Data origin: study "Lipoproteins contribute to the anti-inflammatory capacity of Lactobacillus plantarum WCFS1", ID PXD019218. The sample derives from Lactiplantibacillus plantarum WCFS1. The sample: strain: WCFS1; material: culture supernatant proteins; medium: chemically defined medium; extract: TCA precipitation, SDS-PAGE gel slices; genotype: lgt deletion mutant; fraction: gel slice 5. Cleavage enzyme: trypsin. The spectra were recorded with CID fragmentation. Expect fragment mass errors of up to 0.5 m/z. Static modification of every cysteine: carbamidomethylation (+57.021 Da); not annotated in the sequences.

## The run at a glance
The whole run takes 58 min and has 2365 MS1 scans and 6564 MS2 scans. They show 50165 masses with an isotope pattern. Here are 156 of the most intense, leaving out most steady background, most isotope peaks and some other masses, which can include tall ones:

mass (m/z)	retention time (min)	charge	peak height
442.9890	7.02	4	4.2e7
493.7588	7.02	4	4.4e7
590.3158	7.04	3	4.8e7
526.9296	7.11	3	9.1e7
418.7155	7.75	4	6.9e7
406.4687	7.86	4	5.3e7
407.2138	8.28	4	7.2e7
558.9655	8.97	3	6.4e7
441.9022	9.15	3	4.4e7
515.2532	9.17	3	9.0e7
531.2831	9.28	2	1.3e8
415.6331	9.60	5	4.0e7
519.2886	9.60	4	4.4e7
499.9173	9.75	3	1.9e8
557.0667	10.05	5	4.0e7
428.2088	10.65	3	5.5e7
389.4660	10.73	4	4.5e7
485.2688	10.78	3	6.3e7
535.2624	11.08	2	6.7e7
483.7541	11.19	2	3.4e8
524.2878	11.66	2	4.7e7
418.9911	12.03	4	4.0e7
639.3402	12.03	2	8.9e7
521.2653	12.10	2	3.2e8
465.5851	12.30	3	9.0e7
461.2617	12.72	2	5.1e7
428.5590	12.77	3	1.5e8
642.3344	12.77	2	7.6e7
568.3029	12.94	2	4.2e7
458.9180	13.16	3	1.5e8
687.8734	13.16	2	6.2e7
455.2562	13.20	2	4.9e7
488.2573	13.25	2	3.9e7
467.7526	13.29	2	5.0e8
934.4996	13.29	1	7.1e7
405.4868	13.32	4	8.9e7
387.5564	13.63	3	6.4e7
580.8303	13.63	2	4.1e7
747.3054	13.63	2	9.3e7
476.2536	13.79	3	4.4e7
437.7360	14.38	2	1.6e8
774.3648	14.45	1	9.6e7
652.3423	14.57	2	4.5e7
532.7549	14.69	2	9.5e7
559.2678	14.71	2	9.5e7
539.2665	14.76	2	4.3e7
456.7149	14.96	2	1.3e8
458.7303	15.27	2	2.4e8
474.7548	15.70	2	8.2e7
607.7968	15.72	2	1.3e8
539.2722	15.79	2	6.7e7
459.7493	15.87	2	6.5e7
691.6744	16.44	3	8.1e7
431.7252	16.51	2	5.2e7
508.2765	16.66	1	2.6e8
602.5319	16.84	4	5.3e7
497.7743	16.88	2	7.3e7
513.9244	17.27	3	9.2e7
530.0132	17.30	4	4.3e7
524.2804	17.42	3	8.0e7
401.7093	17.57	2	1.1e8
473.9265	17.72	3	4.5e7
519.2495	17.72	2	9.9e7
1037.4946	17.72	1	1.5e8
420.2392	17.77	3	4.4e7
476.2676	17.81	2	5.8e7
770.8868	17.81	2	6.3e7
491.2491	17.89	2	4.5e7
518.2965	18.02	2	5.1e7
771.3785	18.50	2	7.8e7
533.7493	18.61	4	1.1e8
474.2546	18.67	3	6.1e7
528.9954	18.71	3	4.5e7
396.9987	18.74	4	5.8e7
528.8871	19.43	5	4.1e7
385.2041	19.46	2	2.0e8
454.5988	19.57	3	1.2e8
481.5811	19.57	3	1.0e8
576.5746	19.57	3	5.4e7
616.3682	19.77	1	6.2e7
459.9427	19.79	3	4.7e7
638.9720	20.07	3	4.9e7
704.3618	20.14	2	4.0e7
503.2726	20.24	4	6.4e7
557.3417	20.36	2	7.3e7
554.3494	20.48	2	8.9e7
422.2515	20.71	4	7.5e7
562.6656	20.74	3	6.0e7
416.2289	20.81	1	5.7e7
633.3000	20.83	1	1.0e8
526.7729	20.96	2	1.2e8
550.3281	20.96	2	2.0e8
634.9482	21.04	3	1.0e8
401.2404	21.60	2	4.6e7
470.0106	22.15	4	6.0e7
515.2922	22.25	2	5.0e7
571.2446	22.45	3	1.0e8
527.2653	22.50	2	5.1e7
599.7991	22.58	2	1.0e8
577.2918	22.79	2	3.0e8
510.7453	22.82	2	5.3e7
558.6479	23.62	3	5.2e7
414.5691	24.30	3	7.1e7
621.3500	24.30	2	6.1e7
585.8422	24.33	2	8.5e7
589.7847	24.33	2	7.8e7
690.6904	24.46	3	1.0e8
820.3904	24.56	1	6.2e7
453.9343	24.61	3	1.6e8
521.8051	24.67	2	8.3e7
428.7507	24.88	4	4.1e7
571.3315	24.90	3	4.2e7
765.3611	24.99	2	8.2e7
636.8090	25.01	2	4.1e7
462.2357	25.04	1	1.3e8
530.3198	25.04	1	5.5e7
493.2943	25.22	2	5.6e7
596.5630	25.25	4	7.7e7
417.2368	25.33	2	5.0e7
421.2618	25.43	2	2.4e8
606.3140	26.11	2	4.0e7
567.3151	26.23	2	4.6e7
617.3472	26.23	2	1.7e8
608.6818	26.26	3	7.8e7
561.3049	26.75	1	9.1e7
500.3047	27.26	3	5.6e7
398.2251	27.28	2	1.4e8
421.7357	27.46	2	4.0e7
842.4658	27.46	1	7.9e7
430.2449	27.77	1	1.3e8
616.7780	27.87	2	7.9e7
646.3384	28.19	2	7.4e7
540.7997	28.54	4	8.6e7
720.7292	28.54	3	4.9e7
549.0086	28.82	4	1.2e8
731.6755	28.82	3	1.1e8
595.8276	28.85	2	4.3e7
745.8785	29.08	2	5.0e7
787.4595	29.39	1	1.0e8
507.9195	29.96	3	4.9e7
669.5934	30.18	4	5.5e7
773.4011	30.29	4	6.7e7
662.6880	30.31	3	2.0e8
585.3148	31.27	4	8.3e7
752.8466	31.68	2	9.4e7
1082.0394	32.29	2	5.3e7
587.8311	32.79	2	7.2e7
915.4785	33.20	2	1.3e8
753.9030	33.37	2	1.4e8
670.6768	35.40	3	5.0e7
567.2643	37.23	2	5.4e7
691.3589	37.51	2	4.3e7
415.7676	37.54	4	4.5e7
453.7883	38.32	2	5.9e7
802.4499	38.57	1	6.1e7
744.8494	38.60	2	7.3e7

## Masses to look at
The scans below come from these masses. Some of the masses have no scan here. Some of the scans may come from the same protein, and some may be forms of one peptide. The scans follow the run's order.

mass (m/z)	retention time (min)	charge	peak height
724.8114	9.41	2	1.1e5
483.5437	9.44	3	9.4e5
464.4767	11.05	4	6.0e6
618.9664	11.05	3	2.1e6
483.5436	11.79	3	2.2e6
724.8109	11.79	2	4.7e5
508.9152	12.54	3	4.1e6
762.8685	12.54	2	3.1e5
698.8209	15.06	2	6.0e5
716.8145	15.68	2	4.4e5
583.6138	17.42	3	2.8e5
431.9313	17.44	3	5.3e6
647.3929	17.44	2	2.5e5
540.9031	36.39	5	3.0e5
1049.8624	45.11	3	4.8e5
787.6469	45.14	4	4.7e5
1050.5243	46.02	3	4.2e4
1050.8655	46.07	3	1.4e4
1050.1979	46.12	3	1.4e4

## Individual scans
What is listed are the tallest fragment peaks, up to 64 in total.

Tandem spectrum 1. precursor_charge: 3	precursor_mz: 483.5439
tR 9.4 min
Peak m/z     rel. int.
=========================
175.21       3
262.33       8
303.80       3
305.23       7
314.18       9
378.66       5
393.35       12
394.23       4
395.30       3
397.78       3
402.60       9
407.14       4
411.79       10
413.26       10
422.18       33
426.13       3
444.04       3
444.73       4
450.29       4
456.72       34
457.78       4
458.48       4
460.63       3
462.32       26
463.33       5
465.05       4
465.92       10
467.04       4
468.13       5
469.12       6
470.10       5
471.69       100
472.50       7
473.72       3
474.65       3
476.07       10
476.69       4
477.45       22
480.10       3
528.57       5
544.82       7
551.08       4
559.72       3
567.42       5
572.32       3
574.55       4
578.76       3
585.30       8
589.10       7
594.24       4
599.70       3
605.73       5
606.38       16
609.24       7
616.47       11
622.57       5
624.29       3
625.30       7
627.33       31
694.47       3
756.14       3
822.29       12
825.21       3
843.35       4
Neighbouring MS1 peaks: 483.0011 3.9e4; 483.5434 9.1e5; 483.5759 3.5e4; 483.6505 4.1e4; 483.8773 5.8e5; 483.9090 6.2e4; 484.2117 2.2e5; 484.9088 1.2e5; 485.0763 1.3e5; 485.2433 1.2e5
Peaks accounted for: 175.21 [y1], 262.33 [y2], 393.35 [y3], 627.33 [y5], 314.18 [y5(2+)], 843.35 [y7], 422.18 [y7(2+)], 606.38 [b5], 822.29 [b7], 411.79 [b7(2+)], 462.32 [y4-H2O], 413.26 [y7-H2O(2+)], 616.47 [y10-H2O(2+)], 585.30 [b10-H2O(2+)], 394.23 [y3 iso1]
Matches:
- AKDYQSEM[+15.9949]SMSR, confident, 98%

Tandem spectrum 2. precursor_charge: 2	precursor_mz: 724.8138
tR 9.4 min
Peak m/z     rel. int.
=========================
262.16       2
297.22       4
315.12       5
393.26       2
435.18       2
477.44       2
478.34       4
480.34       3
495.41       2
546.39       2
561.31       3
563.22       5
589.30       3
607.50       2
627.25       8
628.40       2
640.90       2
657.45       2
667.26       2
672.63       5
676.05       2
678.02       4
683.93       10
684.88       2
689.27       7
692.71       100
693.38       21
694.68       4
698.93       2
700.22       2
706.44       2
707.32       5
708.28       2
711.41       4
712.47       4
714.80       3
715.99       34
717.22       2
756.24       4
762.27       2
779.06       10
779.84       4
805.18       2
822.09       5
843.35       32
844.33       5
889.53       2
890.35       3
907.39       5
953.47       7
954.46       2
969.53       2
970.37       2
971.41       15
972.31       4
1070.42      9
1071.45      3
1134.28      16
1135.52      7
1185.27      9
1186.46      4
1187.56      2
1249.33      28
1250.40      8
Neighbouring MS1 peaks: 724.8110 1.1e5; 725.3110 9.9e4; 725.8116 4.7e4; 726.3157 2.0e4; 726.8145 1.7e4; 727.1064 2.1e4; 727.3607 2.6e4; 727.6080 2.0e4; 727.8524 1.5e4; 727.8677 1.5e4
The same neutral mass as scan 1, at another charge and at about the same time. Shared peaks include that scan's y2, y3, y5 and y7.
Peaks accounted for: 262.16 [y2], 393.26 [y3], 480.34 [y4], 627.25 [y5], 756.24 [y6], 843.35 [y7], 971.41 [y8], 1134.28 [y9], 1249.33 [y10], 689.27 [y11(2+)], 315.12 [b3], 478.34 [b4], 693.38 [b6], 953.47 [y8-H2O], 297.22 [b3-H2O], 589.30 [b5-NH3], 715.99 [prec-H2O(2+)], 628.40 [y5 iso1], 844.33 [y7 iso1], 972.31 [y8 iso1], 1250.40 [y10 iso1]
Matches:
- AKDYQSEM[+15.9949]SMSR, fairly confident, 95%

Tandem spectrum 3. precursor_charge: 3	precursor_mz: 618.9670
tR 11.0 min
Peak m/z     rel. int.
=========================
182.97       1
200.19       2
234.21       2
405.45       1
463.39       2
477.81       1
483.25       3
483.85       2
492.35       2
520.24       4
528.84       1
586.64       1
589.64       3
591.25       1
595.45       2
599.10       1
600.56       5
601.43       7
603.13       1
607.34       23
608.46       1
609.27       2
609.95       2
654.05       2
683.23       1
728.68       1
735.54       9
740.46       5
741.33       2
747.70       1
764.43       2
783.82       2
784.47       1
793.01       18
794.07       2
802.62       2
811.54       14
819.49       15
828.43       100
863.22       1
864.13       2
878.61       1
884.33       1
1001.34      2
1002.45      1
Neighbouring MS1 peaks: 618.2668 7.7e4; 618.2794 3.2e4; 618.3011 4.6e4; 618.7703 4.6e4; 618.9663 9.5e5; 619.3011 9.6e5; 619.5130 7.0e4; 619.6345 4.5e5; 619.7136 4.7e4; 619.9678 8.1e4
Peaks accounted for: 735.54 [y13(2+)], 793.01 [y14(2+)], 828.43 [y15(2+)], 200.19 [b2], 811.54 [b15(2+)], 819.49 [y15-H2O(2+)], 802.62 [b15-H2O(2+)]
Matches:
- AQADYQNSLDGSKKDSK, confident, 99%

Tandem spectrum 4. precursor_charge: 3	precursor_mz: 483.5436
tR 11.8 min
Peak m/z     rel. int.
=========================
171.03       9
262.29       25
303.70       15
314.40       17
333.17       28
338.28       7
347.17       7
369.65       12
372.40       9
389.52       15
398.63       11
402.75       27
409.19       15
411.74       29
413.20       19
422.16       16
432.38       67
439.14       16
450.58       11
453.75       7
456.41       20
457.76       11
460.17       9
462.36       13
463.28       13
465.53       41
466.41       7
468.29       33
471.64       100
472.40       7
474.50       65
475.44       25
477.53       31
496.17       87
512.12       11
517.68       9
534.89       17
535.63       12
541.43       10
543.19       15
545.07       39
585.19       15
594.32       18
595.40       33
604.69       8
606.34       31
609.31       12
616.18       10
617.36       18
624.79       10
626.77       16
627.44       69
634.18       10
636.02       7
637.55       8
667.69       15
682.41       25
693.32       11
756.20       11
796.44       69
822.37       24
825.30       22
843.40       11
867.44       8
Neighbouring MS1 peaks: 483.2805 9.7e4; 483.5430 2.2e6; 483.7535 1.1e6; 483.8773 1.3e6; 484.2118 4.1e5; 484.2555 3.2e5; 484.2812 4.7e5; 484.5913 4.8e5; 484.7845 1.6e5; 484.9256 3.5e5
Same precursor as scan 1, but 2 min later. A modification may sit on another residue here, which would move the fragments between the two sites. Shared peaks include that scan's b5, b7, b7(2+), y2, y5, y5(2+), y7 and y7(2+).
Peaks accounted for: 262.29 [y2], 409.19 [y3], 496.17 [y4], 627.44 [y5], 314.40 [y5(2+)], 756.20 [y6], 843.40 [y7], 422.16 [y7(2+)], 606.34 [b5], 303.70 [b5(2+)], 693.32 [b6], 347.17 [b6(2+)], 822.37 [b7], 411.74 [b7(2+)], 594.32 [b10(2+)], 609.31 [y5-H2O], 338.28 [b6-H2O(2+)], 468.29 [b8-H2O(2+)], 460.17 [b4-H2O or y11(3+)]
Matches:
- AKDYQSEMSM[+15.9949]SR, confident, 99%

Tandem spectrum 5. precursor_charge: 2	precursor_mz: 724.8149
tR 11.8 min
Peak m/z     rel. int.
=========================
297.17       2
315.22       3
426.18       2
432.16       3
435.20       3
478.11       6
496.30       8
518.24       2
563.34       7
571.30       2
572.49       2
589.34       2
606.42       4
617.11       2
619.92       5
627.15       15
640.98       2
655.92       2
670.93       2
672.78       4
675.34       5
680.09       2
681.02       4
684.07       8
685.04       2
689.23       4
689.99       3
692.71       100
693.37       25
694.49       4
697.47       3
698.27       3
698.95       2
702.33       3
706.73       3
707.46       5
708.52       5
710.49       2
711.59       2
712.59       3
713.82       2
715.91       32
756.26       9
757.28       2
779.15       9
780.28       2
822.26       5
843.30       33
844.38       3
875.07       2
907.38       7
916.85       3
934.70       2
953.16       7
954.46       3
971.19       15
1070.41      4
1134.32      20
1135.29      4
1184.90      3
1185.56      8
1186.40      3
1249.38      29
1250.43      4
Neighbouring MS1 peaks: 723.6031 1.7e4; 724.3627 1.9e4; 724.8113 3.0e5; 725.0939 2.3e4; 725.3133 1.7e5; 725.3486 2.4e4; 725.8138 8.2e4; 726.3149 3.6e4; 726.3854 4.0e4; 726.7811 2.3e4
Same precursor as scan 2, but 2 min later. A modification may sit on another residue here, which would move the fragments between the two sites. Recurring here: scan 2's b6, y5, y6, y7, y8, y9, y10 and y11(2+).
Peaks accounted for: 496.30 [y4], 627.15 [y5], 756.26 [y6], 843.30 [y7], 971.19 [y8], 1134.32 [y9], 1249.38 [y10], 689.23 [y11(2+)], 315.22 [b3], 693.37 [b6], 822.26 [b7], 675.34 [b6-H2O], 715.91 [prec-H2O(2+)], 694.49 [b6 iso1], 757.28 [y6 iso1], 844.38 [y7 iso1], 1135.29 [y9 iso1], 1250.43 [y10 iso1]
Matches:
- AKDYQSEMSM[+15.9949]SR, confident, 98%

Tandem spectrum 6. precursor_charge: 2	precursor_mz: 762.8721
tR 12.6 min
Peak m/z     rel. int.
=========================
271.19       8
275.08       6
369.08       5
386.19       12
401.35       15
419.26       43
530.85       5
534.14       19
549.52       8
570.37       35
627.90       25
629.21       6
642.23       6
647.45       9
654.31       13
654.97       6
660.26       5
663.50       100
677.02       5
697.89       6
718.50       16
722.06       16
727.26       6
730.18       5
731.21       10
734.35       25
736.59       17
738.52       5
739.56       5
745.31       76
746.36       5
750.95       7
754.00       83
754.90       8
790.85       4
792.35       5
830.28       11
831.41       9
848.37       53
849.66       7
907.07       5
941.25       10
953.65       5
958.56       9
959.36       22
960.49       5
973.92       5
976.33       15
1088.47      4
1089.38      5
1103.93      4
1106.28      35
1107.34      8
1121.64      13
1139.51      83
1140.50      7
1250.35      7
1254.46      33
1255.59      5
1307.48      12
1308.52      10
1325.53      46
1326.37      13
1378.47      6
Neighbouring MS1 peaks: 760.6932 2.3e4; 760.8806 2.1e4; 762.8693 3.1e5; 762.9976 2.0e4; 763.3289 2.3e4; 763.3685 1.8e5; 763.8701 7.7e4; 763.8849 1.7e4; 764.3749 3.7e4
Relative to scan 3, the neutral mass is about 330.15 Da lighter. Moved by the same mass, divided by the ion's charge: scan 3's y13(2+) to 570.37 (y10(2+) here), y14(2+) to 627.90 (y11(2+) here), y15(2+) to 663.50 (y12(2+) here).
Peaks accounted for: 275.08 [y2], 419.26 [y4], 534.14 [y5], 647.45 [y6], 734.35 [y7], 848.37 [y8], 976.33 [y9], 1139.51 [y10], 570.37 [y10(2+)], 1254.46 [y11], 627.90 [y11(2+)], 1325.53 [y12], 663.50 [y12(2+)], 727.26 [y13(2+)], 271.19 [b3], 386.19 [b4], 677.02 [b6], 1106.28 [b10], 1250.35 [b12], 1378.47 [b13], 629.21 [y6-H2O], 830.28 [y8-H2O], 958.56 [y9-H2O], 959.36 [y9-NH3], 1307.48 [y12-H2O], 654.31 [y12-H2O(2+)], 718.50 [y13-H2O(2+)], 369.08 [b4-NH3], 660.26 [b6-NH3], 1088.47 [b10-H2O], 1089.38 [b10-NH3], 754.00 [prec-H2O(2+)], 960.49 [y9-NH3 iso1], 1107.34 [b10 iso1], 1140.50 [y10 iso1], 1255.59 [y11 iso1], 1308.52 [y12-H2O iso1], 1326.37 [y12 iso1]
Matches:
- AQADYQNSLDGSKK, confident, 99%

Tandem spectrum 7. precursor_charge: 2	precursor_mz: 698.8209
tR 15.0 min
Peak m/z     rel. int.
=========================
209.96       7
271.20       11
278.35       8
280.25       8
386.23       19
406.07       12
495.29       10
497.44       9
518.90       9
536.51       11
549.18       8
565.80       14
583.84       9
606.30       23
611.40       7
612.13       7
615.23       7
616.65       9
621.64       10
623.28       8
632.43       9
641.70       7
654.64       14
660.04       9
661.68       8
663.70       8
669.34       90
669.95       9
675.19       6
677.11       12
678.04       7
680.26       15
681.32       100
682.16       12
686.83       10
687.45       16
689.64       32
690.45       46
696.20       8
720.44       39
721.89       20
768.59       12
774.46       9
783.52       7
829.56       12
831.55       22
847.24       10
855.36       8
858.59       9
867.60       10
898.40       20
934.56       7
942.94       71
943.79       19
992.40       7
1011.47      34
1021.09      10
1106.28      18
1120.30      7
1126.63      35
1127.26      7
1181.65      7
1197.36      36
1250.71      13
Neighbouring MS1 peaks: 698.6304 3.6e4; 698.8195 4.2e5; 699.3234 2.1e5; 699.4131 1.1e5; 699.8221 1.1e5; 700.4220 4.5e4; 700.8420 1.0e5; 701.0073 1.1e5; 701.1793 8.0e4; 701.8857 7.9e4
Relative to scan 6, the neutral mass is about 128.10 Da lighter. The peaks in common include scan 6's b3, b4, b6, b10 and b12. Moved by the same mass: scan 6's y5 to 406.07 (y4 here), y7 to 606.30 (y6 here), y8 to 720.44 (y7 here), y10 to 1011.47 (y9 here), y11 to 1126.63 (y10 here).
Peaks accounted for: 406.07 [y4], 606.30 [y6], 720.44 [y7], 1011.47 [y9], 1126.63 [y10], 1197.36 [y11], 271.20 [b3], 386.23 [b4], 549.18 [b5], 677.11 [b6], 1106.28 [b10], 1250.71 [b12], 689.64 [prec-H2O(2+)]
Matches:
- AQADYQNSLDGSK, confident, 99%

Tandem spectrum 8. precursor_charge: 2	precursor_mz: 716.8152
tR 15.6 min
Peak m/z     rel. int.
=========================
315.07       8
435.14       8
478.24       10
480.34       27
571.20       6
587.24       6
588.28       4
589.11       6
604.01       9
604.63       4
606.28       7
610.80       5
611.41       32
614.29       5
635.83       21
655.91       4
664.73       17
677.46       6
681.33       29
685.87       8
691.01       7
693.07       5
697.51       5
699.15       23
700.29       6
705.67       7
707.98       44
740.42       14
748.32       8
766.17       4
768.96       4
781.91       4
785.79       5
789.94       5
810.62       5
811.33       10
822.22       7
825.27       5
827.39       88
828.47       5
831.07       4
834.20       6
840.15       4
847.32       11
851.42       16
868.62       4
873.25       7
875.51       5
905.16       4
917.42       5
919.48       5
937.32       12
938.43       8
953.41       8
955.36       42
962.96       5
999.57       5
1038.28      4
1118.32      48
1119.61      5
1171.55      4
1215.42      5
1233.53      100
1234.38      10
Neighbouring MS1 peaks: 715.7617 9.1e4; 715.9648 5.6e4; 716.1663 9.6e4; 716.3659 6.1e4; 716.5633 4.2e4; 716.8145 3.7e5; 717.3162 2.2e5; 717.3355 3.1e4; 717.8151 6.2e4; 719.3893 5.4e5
Compared with scan 4, this peptide measures about 15.99 Da lighter. Shared peaks include that scan's b5. Moved by the same mass: that scan's y4 to 480.34, y5 to 611.41, y6 to 740.42, y7 to 827.39.
Peaks accounted for: 480.34 [y4], 611.41 [y5], 740.42 [y6], 827.39 [y7], 955.36 [y8], 1118.32 [y9], 1233.53 [y10], 681.33 [y11(2+)], 315.07 [b3], 478.24 [b4], 606.28 [b5], 953.41 [b8], 1171.55 [b10], 937.32 [y8-H2O], 1215.42 [y10-H2O], 707.98 [prec-H2O(2+)], 828.47 [y7 iso1], 1234.38 [y10 iso1]
Matches:
- AKDYQSEMSMSR, confident, 99%

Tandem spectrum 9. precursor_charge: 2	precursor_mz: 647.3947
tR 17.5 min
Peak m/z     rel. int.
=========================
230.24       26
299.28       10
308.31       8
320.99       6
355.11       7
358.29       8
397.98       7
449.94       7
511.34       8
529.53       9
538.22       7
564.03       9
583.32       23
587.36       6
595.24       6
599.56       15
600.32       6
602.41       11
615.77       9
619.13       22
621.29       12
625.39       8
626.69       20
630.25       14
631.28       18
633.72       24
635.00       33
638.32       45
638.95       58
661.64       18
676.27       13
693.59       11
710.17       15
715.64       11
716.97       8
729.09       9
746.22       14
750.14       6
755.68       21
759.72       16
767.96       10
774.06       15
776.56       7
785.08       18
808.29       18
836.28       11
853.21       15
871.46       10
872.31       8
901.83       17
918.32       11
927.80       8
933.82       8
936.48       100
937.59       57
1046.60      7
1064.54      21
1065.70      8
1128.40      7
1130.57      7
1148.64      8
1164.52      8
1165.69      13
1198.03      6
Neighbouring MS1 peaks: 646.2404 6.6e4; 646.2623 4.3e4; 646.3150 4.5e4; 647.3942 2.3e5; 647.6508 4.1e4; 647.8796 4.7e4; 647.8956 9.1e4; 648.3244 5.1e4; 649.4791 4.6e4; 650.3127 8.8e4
Peaks accounted for: 676.27 [y6], 936.48 [y8], 1064.54 [y9], 1165.69 [y10], 583.32 [y10(2+)], 230.24 [b2], 358.29 [b3], 1148.64 [y10-NH3], 1130.57 [b10-NH3], 638.32 [prec-H2O(2+)], 937.59 [y8 iso1], 1065.70 [y9 iso1]
Matches:
- KTKPYTLTLTK, confident, 99%

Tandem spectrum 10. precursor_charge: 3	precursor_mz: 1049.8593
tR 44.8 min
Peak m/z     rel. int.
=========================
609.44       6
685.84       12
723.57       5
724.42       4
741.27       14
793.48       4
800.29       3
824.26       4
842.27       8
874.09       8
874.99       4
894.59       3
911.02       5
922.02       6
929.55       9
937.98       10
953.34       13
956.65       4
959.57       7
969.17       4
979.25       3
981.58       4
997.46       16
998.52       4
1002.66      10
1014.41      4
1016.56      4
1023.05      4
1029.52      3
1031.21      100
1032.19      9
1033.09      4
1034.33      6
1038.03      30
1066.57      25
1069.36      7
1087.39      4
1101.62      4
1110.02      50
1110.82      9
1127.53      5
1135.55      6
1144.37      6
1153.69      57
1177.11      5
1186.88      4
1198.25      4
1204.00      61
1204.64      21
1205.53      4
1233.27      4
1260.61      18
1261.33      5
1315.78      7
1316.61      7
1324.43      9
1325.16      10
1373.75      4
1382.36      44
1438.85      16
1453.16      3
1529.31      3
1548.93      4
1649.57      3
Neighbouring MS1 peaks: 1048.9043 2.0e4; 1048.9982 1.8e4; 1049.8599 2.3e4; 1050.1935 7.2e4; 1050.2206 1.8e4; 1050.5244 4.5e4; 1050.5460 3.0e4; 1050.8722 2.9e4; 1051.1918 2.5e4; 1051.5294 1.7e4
Peaks accounted for: 793.48 [y7], 685.84 [y12(2+)], 800.29 [y14(2+)], 874.09 [y15(2+)], 937.98 [y16(2+)], 1002.66 [y17(2+)], 1031.21 [y18(2+)], 1066.57 [y19(2+)], 1110.02 [y20(2+)], 1153.69 [y21(2+)], 1204.00 [y22(2+)], 1260.61 [y23(2+)], 1324.43 [y24(2+)], 1382.36 [y25(2+)], 1438.85 [y26(2+)], 741.27 [b7], 842.27 [b8], 1016.56 [b10], 1649.57 [b16], 824.26 [b8-H2O], 1069.36 [b11-H2O], 1127.53 [b12-NH3], 929.55 [b9 or y16-NH3(2+)], 997.46 [b19(2+) or y27(3+)]
Matches:
- SAILDQLTSSAGEQFTQSQAQYAIDHLPK, confident, 99%

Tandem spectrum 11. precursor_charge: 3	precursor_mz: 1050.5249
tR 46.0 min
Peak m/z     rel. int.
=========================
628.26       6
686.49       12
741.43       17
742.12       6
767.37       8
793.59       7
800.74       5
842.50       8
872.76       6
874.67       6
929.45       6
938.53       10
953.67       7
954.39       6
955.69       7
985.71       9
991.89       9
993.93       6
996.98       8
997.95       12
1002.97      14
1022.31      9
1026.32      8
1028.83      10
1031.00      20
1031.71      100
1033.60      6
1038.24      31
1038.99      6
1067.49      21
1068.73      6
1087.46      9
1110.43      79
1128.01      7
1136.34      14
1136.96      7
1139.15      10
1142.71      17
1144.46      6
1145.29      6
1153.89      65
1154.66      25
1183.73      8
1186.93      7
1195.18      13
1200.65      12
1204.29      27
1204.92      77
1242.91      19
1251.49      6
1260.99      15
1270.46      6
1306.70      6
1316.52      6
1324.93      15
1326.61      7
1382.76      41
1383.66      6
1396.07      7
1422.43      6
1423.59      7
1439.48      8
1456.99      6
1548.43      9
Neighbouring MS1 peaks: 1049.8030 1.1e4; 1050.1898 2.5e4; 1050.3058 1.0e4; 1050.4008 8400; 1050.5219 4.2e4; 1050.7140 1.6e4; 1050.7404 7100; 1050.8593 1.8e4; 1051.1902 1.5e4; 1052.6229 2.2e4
Peaks accounted for: 793.59 [y7], 686.49 [y12(2+)], 874.67 [y15(2+)], 1002.97 [y17(2+)], 1031.71 [y18(2+)], 1110.43 [y20(2+)], 1153.89 [y21(2+)], 1204.92 [y22(2+)], 1260.99 [y23(2+)], 1382.76 [y25(2+)], 1439.48 [y26(2+)], 628.26 [b6], 741.43 [b7], 842.50 [b8], 929.45 [b9], 1087.46 [b11], 1144.46 [b12], 996.98 [b19(2+)], 938.53 [y16(2+) or y8-H2O], 1067.49 [y19(2+) or y9-H2O]
Matches:
- SAILDQLTSSAGEQFTQSQAQ[+0.9840]YAIDHLPK selected as M+1, leaning, 70%
- SAILDQLTSSAGEQFTQSQ[+0.9840]AQYAIDHLPK selected as M+1, doubtful, 20%

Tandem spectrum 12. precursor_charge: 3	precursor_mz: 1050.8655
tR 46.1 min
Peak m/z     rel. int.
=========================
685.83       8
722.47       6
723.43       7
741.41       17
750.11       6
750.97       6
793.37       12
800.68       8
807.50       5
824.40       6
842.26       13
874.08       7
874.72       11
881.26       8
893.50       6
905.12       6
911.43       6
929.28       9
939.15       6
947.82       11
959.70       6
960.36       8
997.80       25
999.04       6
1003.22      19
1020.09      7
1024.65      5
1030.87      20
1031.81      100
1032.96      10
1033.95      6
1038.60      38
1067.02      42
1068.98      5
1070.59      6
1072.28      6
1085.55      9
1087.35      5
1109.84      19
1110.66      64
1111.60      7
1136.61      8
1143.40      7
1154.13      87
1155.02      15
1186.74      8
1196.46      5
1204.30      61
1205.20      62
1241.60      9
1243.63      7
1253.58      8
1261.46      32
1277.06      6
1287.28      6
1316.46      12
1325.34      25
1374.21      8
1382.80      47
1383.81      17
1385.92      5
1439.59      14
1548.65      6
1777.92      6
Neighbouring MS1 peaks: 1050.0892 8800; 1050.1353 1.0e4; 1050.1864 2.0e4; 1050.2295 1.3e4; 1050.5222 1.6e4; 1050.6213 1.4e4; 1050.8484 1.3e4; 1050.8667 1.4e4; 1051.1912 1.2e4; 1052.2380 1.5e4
Peaks accounted for: 722.47 [y6], 793.37 [y7], 685.83 [y12(2+)], 800.68 [y14(2+)], 874.72 [y15(2+)], 1003.22 [y17(2+)], 1031.81 [y18(2+)], 1067.02 [y19(2+)], 1110.66 [y20(2+)], 1154.13 [y21(2+)], 1204.30 [y22(2+)], 1325.34 [y24(2+)], 1382.80 [y25(2+)], 1439.59 [y26(2+)], 741.41 [b7], 842.26 [b8], 929.28 [b9], 1087.35 [b11], 1548.65 [b15], 723.43 [b7-H2O], 824.40 [b8-H2O], 911.43 [b9-H2O], 997.80 [b19(2+) or y27(3+)], 1261.46 [y23(2+) or b24-H2O(2+)], 1316.46 [y24-H2O(2+) or y24-NH3(2+)]
Matches:
- SAILDQLTSSAGEQFTQ[+0.9840]SQAQYAIDHLPK selected as M+2, tentative, 40%
- SAILDQLTSSAGEQ[+0.9840]FTQSQAQYAIDHLPK selected as M+2, doubtful, 20%
- SAILDQLTSSAGEQFTQSQAQ[+0.9840]YAIDHLPK selected as M+2, doubtful, 20%
- SAILDQLTSSAGEQFTQSQ[+0.9840]AQYAIDHLPK selected as M+2, doubtful, 10%

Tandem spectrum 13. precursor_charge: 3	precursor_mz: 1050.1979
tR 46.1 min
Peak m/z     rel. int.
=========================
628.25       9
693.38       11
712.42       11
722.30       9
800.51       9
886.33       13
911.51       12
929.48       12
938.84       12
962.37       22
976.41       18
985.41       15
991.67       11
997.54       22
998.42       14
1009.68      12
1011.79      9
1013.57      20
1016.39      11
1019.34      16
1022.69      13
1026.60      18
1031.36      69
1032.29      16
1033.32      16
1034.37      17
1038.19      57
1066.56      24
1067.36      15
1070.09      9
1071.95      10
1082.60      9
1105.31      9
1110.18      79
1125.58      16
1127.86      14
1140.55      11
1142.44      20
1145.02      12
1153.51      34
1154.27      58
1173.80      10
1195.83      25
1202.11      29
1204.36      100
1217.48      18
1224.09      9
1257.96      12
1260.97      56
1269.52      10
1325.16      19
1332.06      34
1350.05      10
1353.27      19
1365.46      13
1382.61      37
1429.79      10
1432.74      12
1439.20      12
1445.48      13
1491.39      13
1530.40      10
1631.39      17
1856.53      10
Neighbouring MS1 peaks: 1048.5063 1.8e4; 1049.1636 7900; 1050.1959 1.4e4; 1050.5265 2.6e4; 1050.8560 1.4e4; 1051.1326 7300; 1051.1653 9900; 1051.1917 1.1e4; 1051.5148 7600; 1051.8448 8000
Peaks accounted for: 722.30 [y6], 800.51 [y14(2+)], 938.84 [y16(2+)], 1031.36 [y18(2+)], 1110.18 [y20(2+)], 1154.27 [y21(2+)], 1204.36 [y22(2+)], 1260.97 [y23(2+)], 1325.16 [y24(2+)], 1382.61 [y25(2+)], 1439.20 [y26(2+)], 628.25 [b6], 929.48 [b9], 1016.39 [b10], 1033.32 [b20(2+)], 1066.56 [y9-H2O], 911.51 [b9-H2O], 997.54 [b19(2+) or y27(3+)]
Matches:
- SAILDQLTSSAGEQ[+0.9840]FTQSQAQYAIDHLPK, tentative, 40%
- SAILDQLTSSAGEQFTQ[+0.9840]SQAQYAIDHLPK, doubtful, 15%
- SAILDQLTSSAGEQFTQSQ[+0.9840]AQYAIDHLPK, doubtful, 10%
- SAILDQLTSSAGEQFTQSQAQYAIDHLPK selected as M+1, doubtful, 10%

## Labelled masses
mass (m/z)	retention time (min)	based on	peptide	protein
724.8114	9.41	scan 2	AKDYQSEM[+15.9949]SMSR	Prophage P1 protein 5, superinfection exclusion (Cell surface N-anchored) (F9UL91)
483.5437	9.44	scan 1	AKDYQSEM[+15.9949]SMSR	Prophage P1 protein 5, superinfection exclusion (Cell surface N-anchored) (F9UL91)
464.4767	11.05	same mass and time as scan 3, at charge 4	AQADYQNSLDGSKKDSK	Prophage P1 protein 5, superinfection exclusion (Cell surface N-anchored) (F9UL91)
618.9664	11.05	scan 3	AQADYQNSLDGSKKDSK	Prophage P1 protein 5, superinfection exclusion (Cell surface N-anchored) (F9UL91)
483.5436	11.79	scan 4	AKDYQSEMSM[+15.9949]SR	Prophage P1 protein 5, superinfection exclusion (Cell surface N-anchored) (F9UL91)
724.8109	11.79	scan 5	AKDYQSEMSM[+15.9949]SR	Prophage P1 protein 5, superinfection exclusion (Cell surface N-anchored) (F9UL91)
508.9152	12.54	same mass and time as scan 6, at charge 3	AQADYQNSLDGSKK	Prophage P1 protein 5, superinfection exclusion (Cell surface N-anchored) (F9UL91)
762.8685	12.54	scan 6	AQADYQNSLDGSKK	Prophage P1 protein 5, superinfection exclusion (Cell surface N-anchored) (F9UL91)
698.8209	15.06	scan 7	AQADYQNSLDGSK	Prophage P1 protein 5, superinfection exclusion (Cell surface N-anchored) (F9UL91)
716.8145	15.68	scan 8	AKDYQSEMSMSR	Prophage P1 protein 5, superinfection exclusion (Cell surface N-anchored) (F9UL91)
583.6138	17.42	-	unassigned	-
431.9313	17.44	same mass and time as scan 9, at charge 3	KTKPYTLTLTK	Prophage P1 protein 5, superinfection exclusion (Cell surface N-anchored) (F9UL91)
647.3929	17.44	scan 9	KTKPYTLTLTK	Prophage P1 protein 5, superinfection exclusion (Cell surface N-anchored) (F9UL91)
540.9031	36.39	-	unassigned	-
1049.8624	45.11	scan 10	SAILDQLTSSAGEQFTQSQAQYAIDHLPK	Prophage P1 protein 5, superinfection exclusion (Cell surface N-anchored) (F9UL91)
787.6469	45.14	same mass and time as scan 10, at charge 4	SAILDQLTSSAGEQFTQSQAQYAIDHLPK	Prophage P1 protein 5, superinfection exclusion (Cell surface N-anchored) (F9UL91)
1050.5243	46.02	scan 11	SAILDQLTSSAGEQFTQSQAQ[+0.9840]YAIDHLPK selected as M+1 (uncertain)	Prophage P1 protein 5, superinfection exclusion (Cell surface N-anchored) (F9UL91)
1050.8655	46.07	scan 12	SAILDQLTSSAGEQFTQ[+0.9840]SQAQYAIDHLPK selected as M+2 (uncertain)	Prophage P1 protein 5, superinfection exclusion (Cell surface N-anchored) (F9UL91)
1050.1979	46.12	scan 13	SAILDQLTSSAGEQ[+0.9840]FTQSQAQYAIDHLPK (only a guess)	Prophage P1 protein 5, superinfection exclusion (Cell surface N-anchored) (F9UL91), if the peptide is right

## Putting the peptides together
- Scans 1, 2, 3, 4, 5, 6, 7, 8, 9, 10, 11 and 12: 6 peptides of Prophage P1 protein 5, superinfection exclusion (Cell surface N-anchored) (lp_0628, F9UL91). These scans cover residues 182-209 and 308-348 of its 348 residues. Scan 13 may belong here too.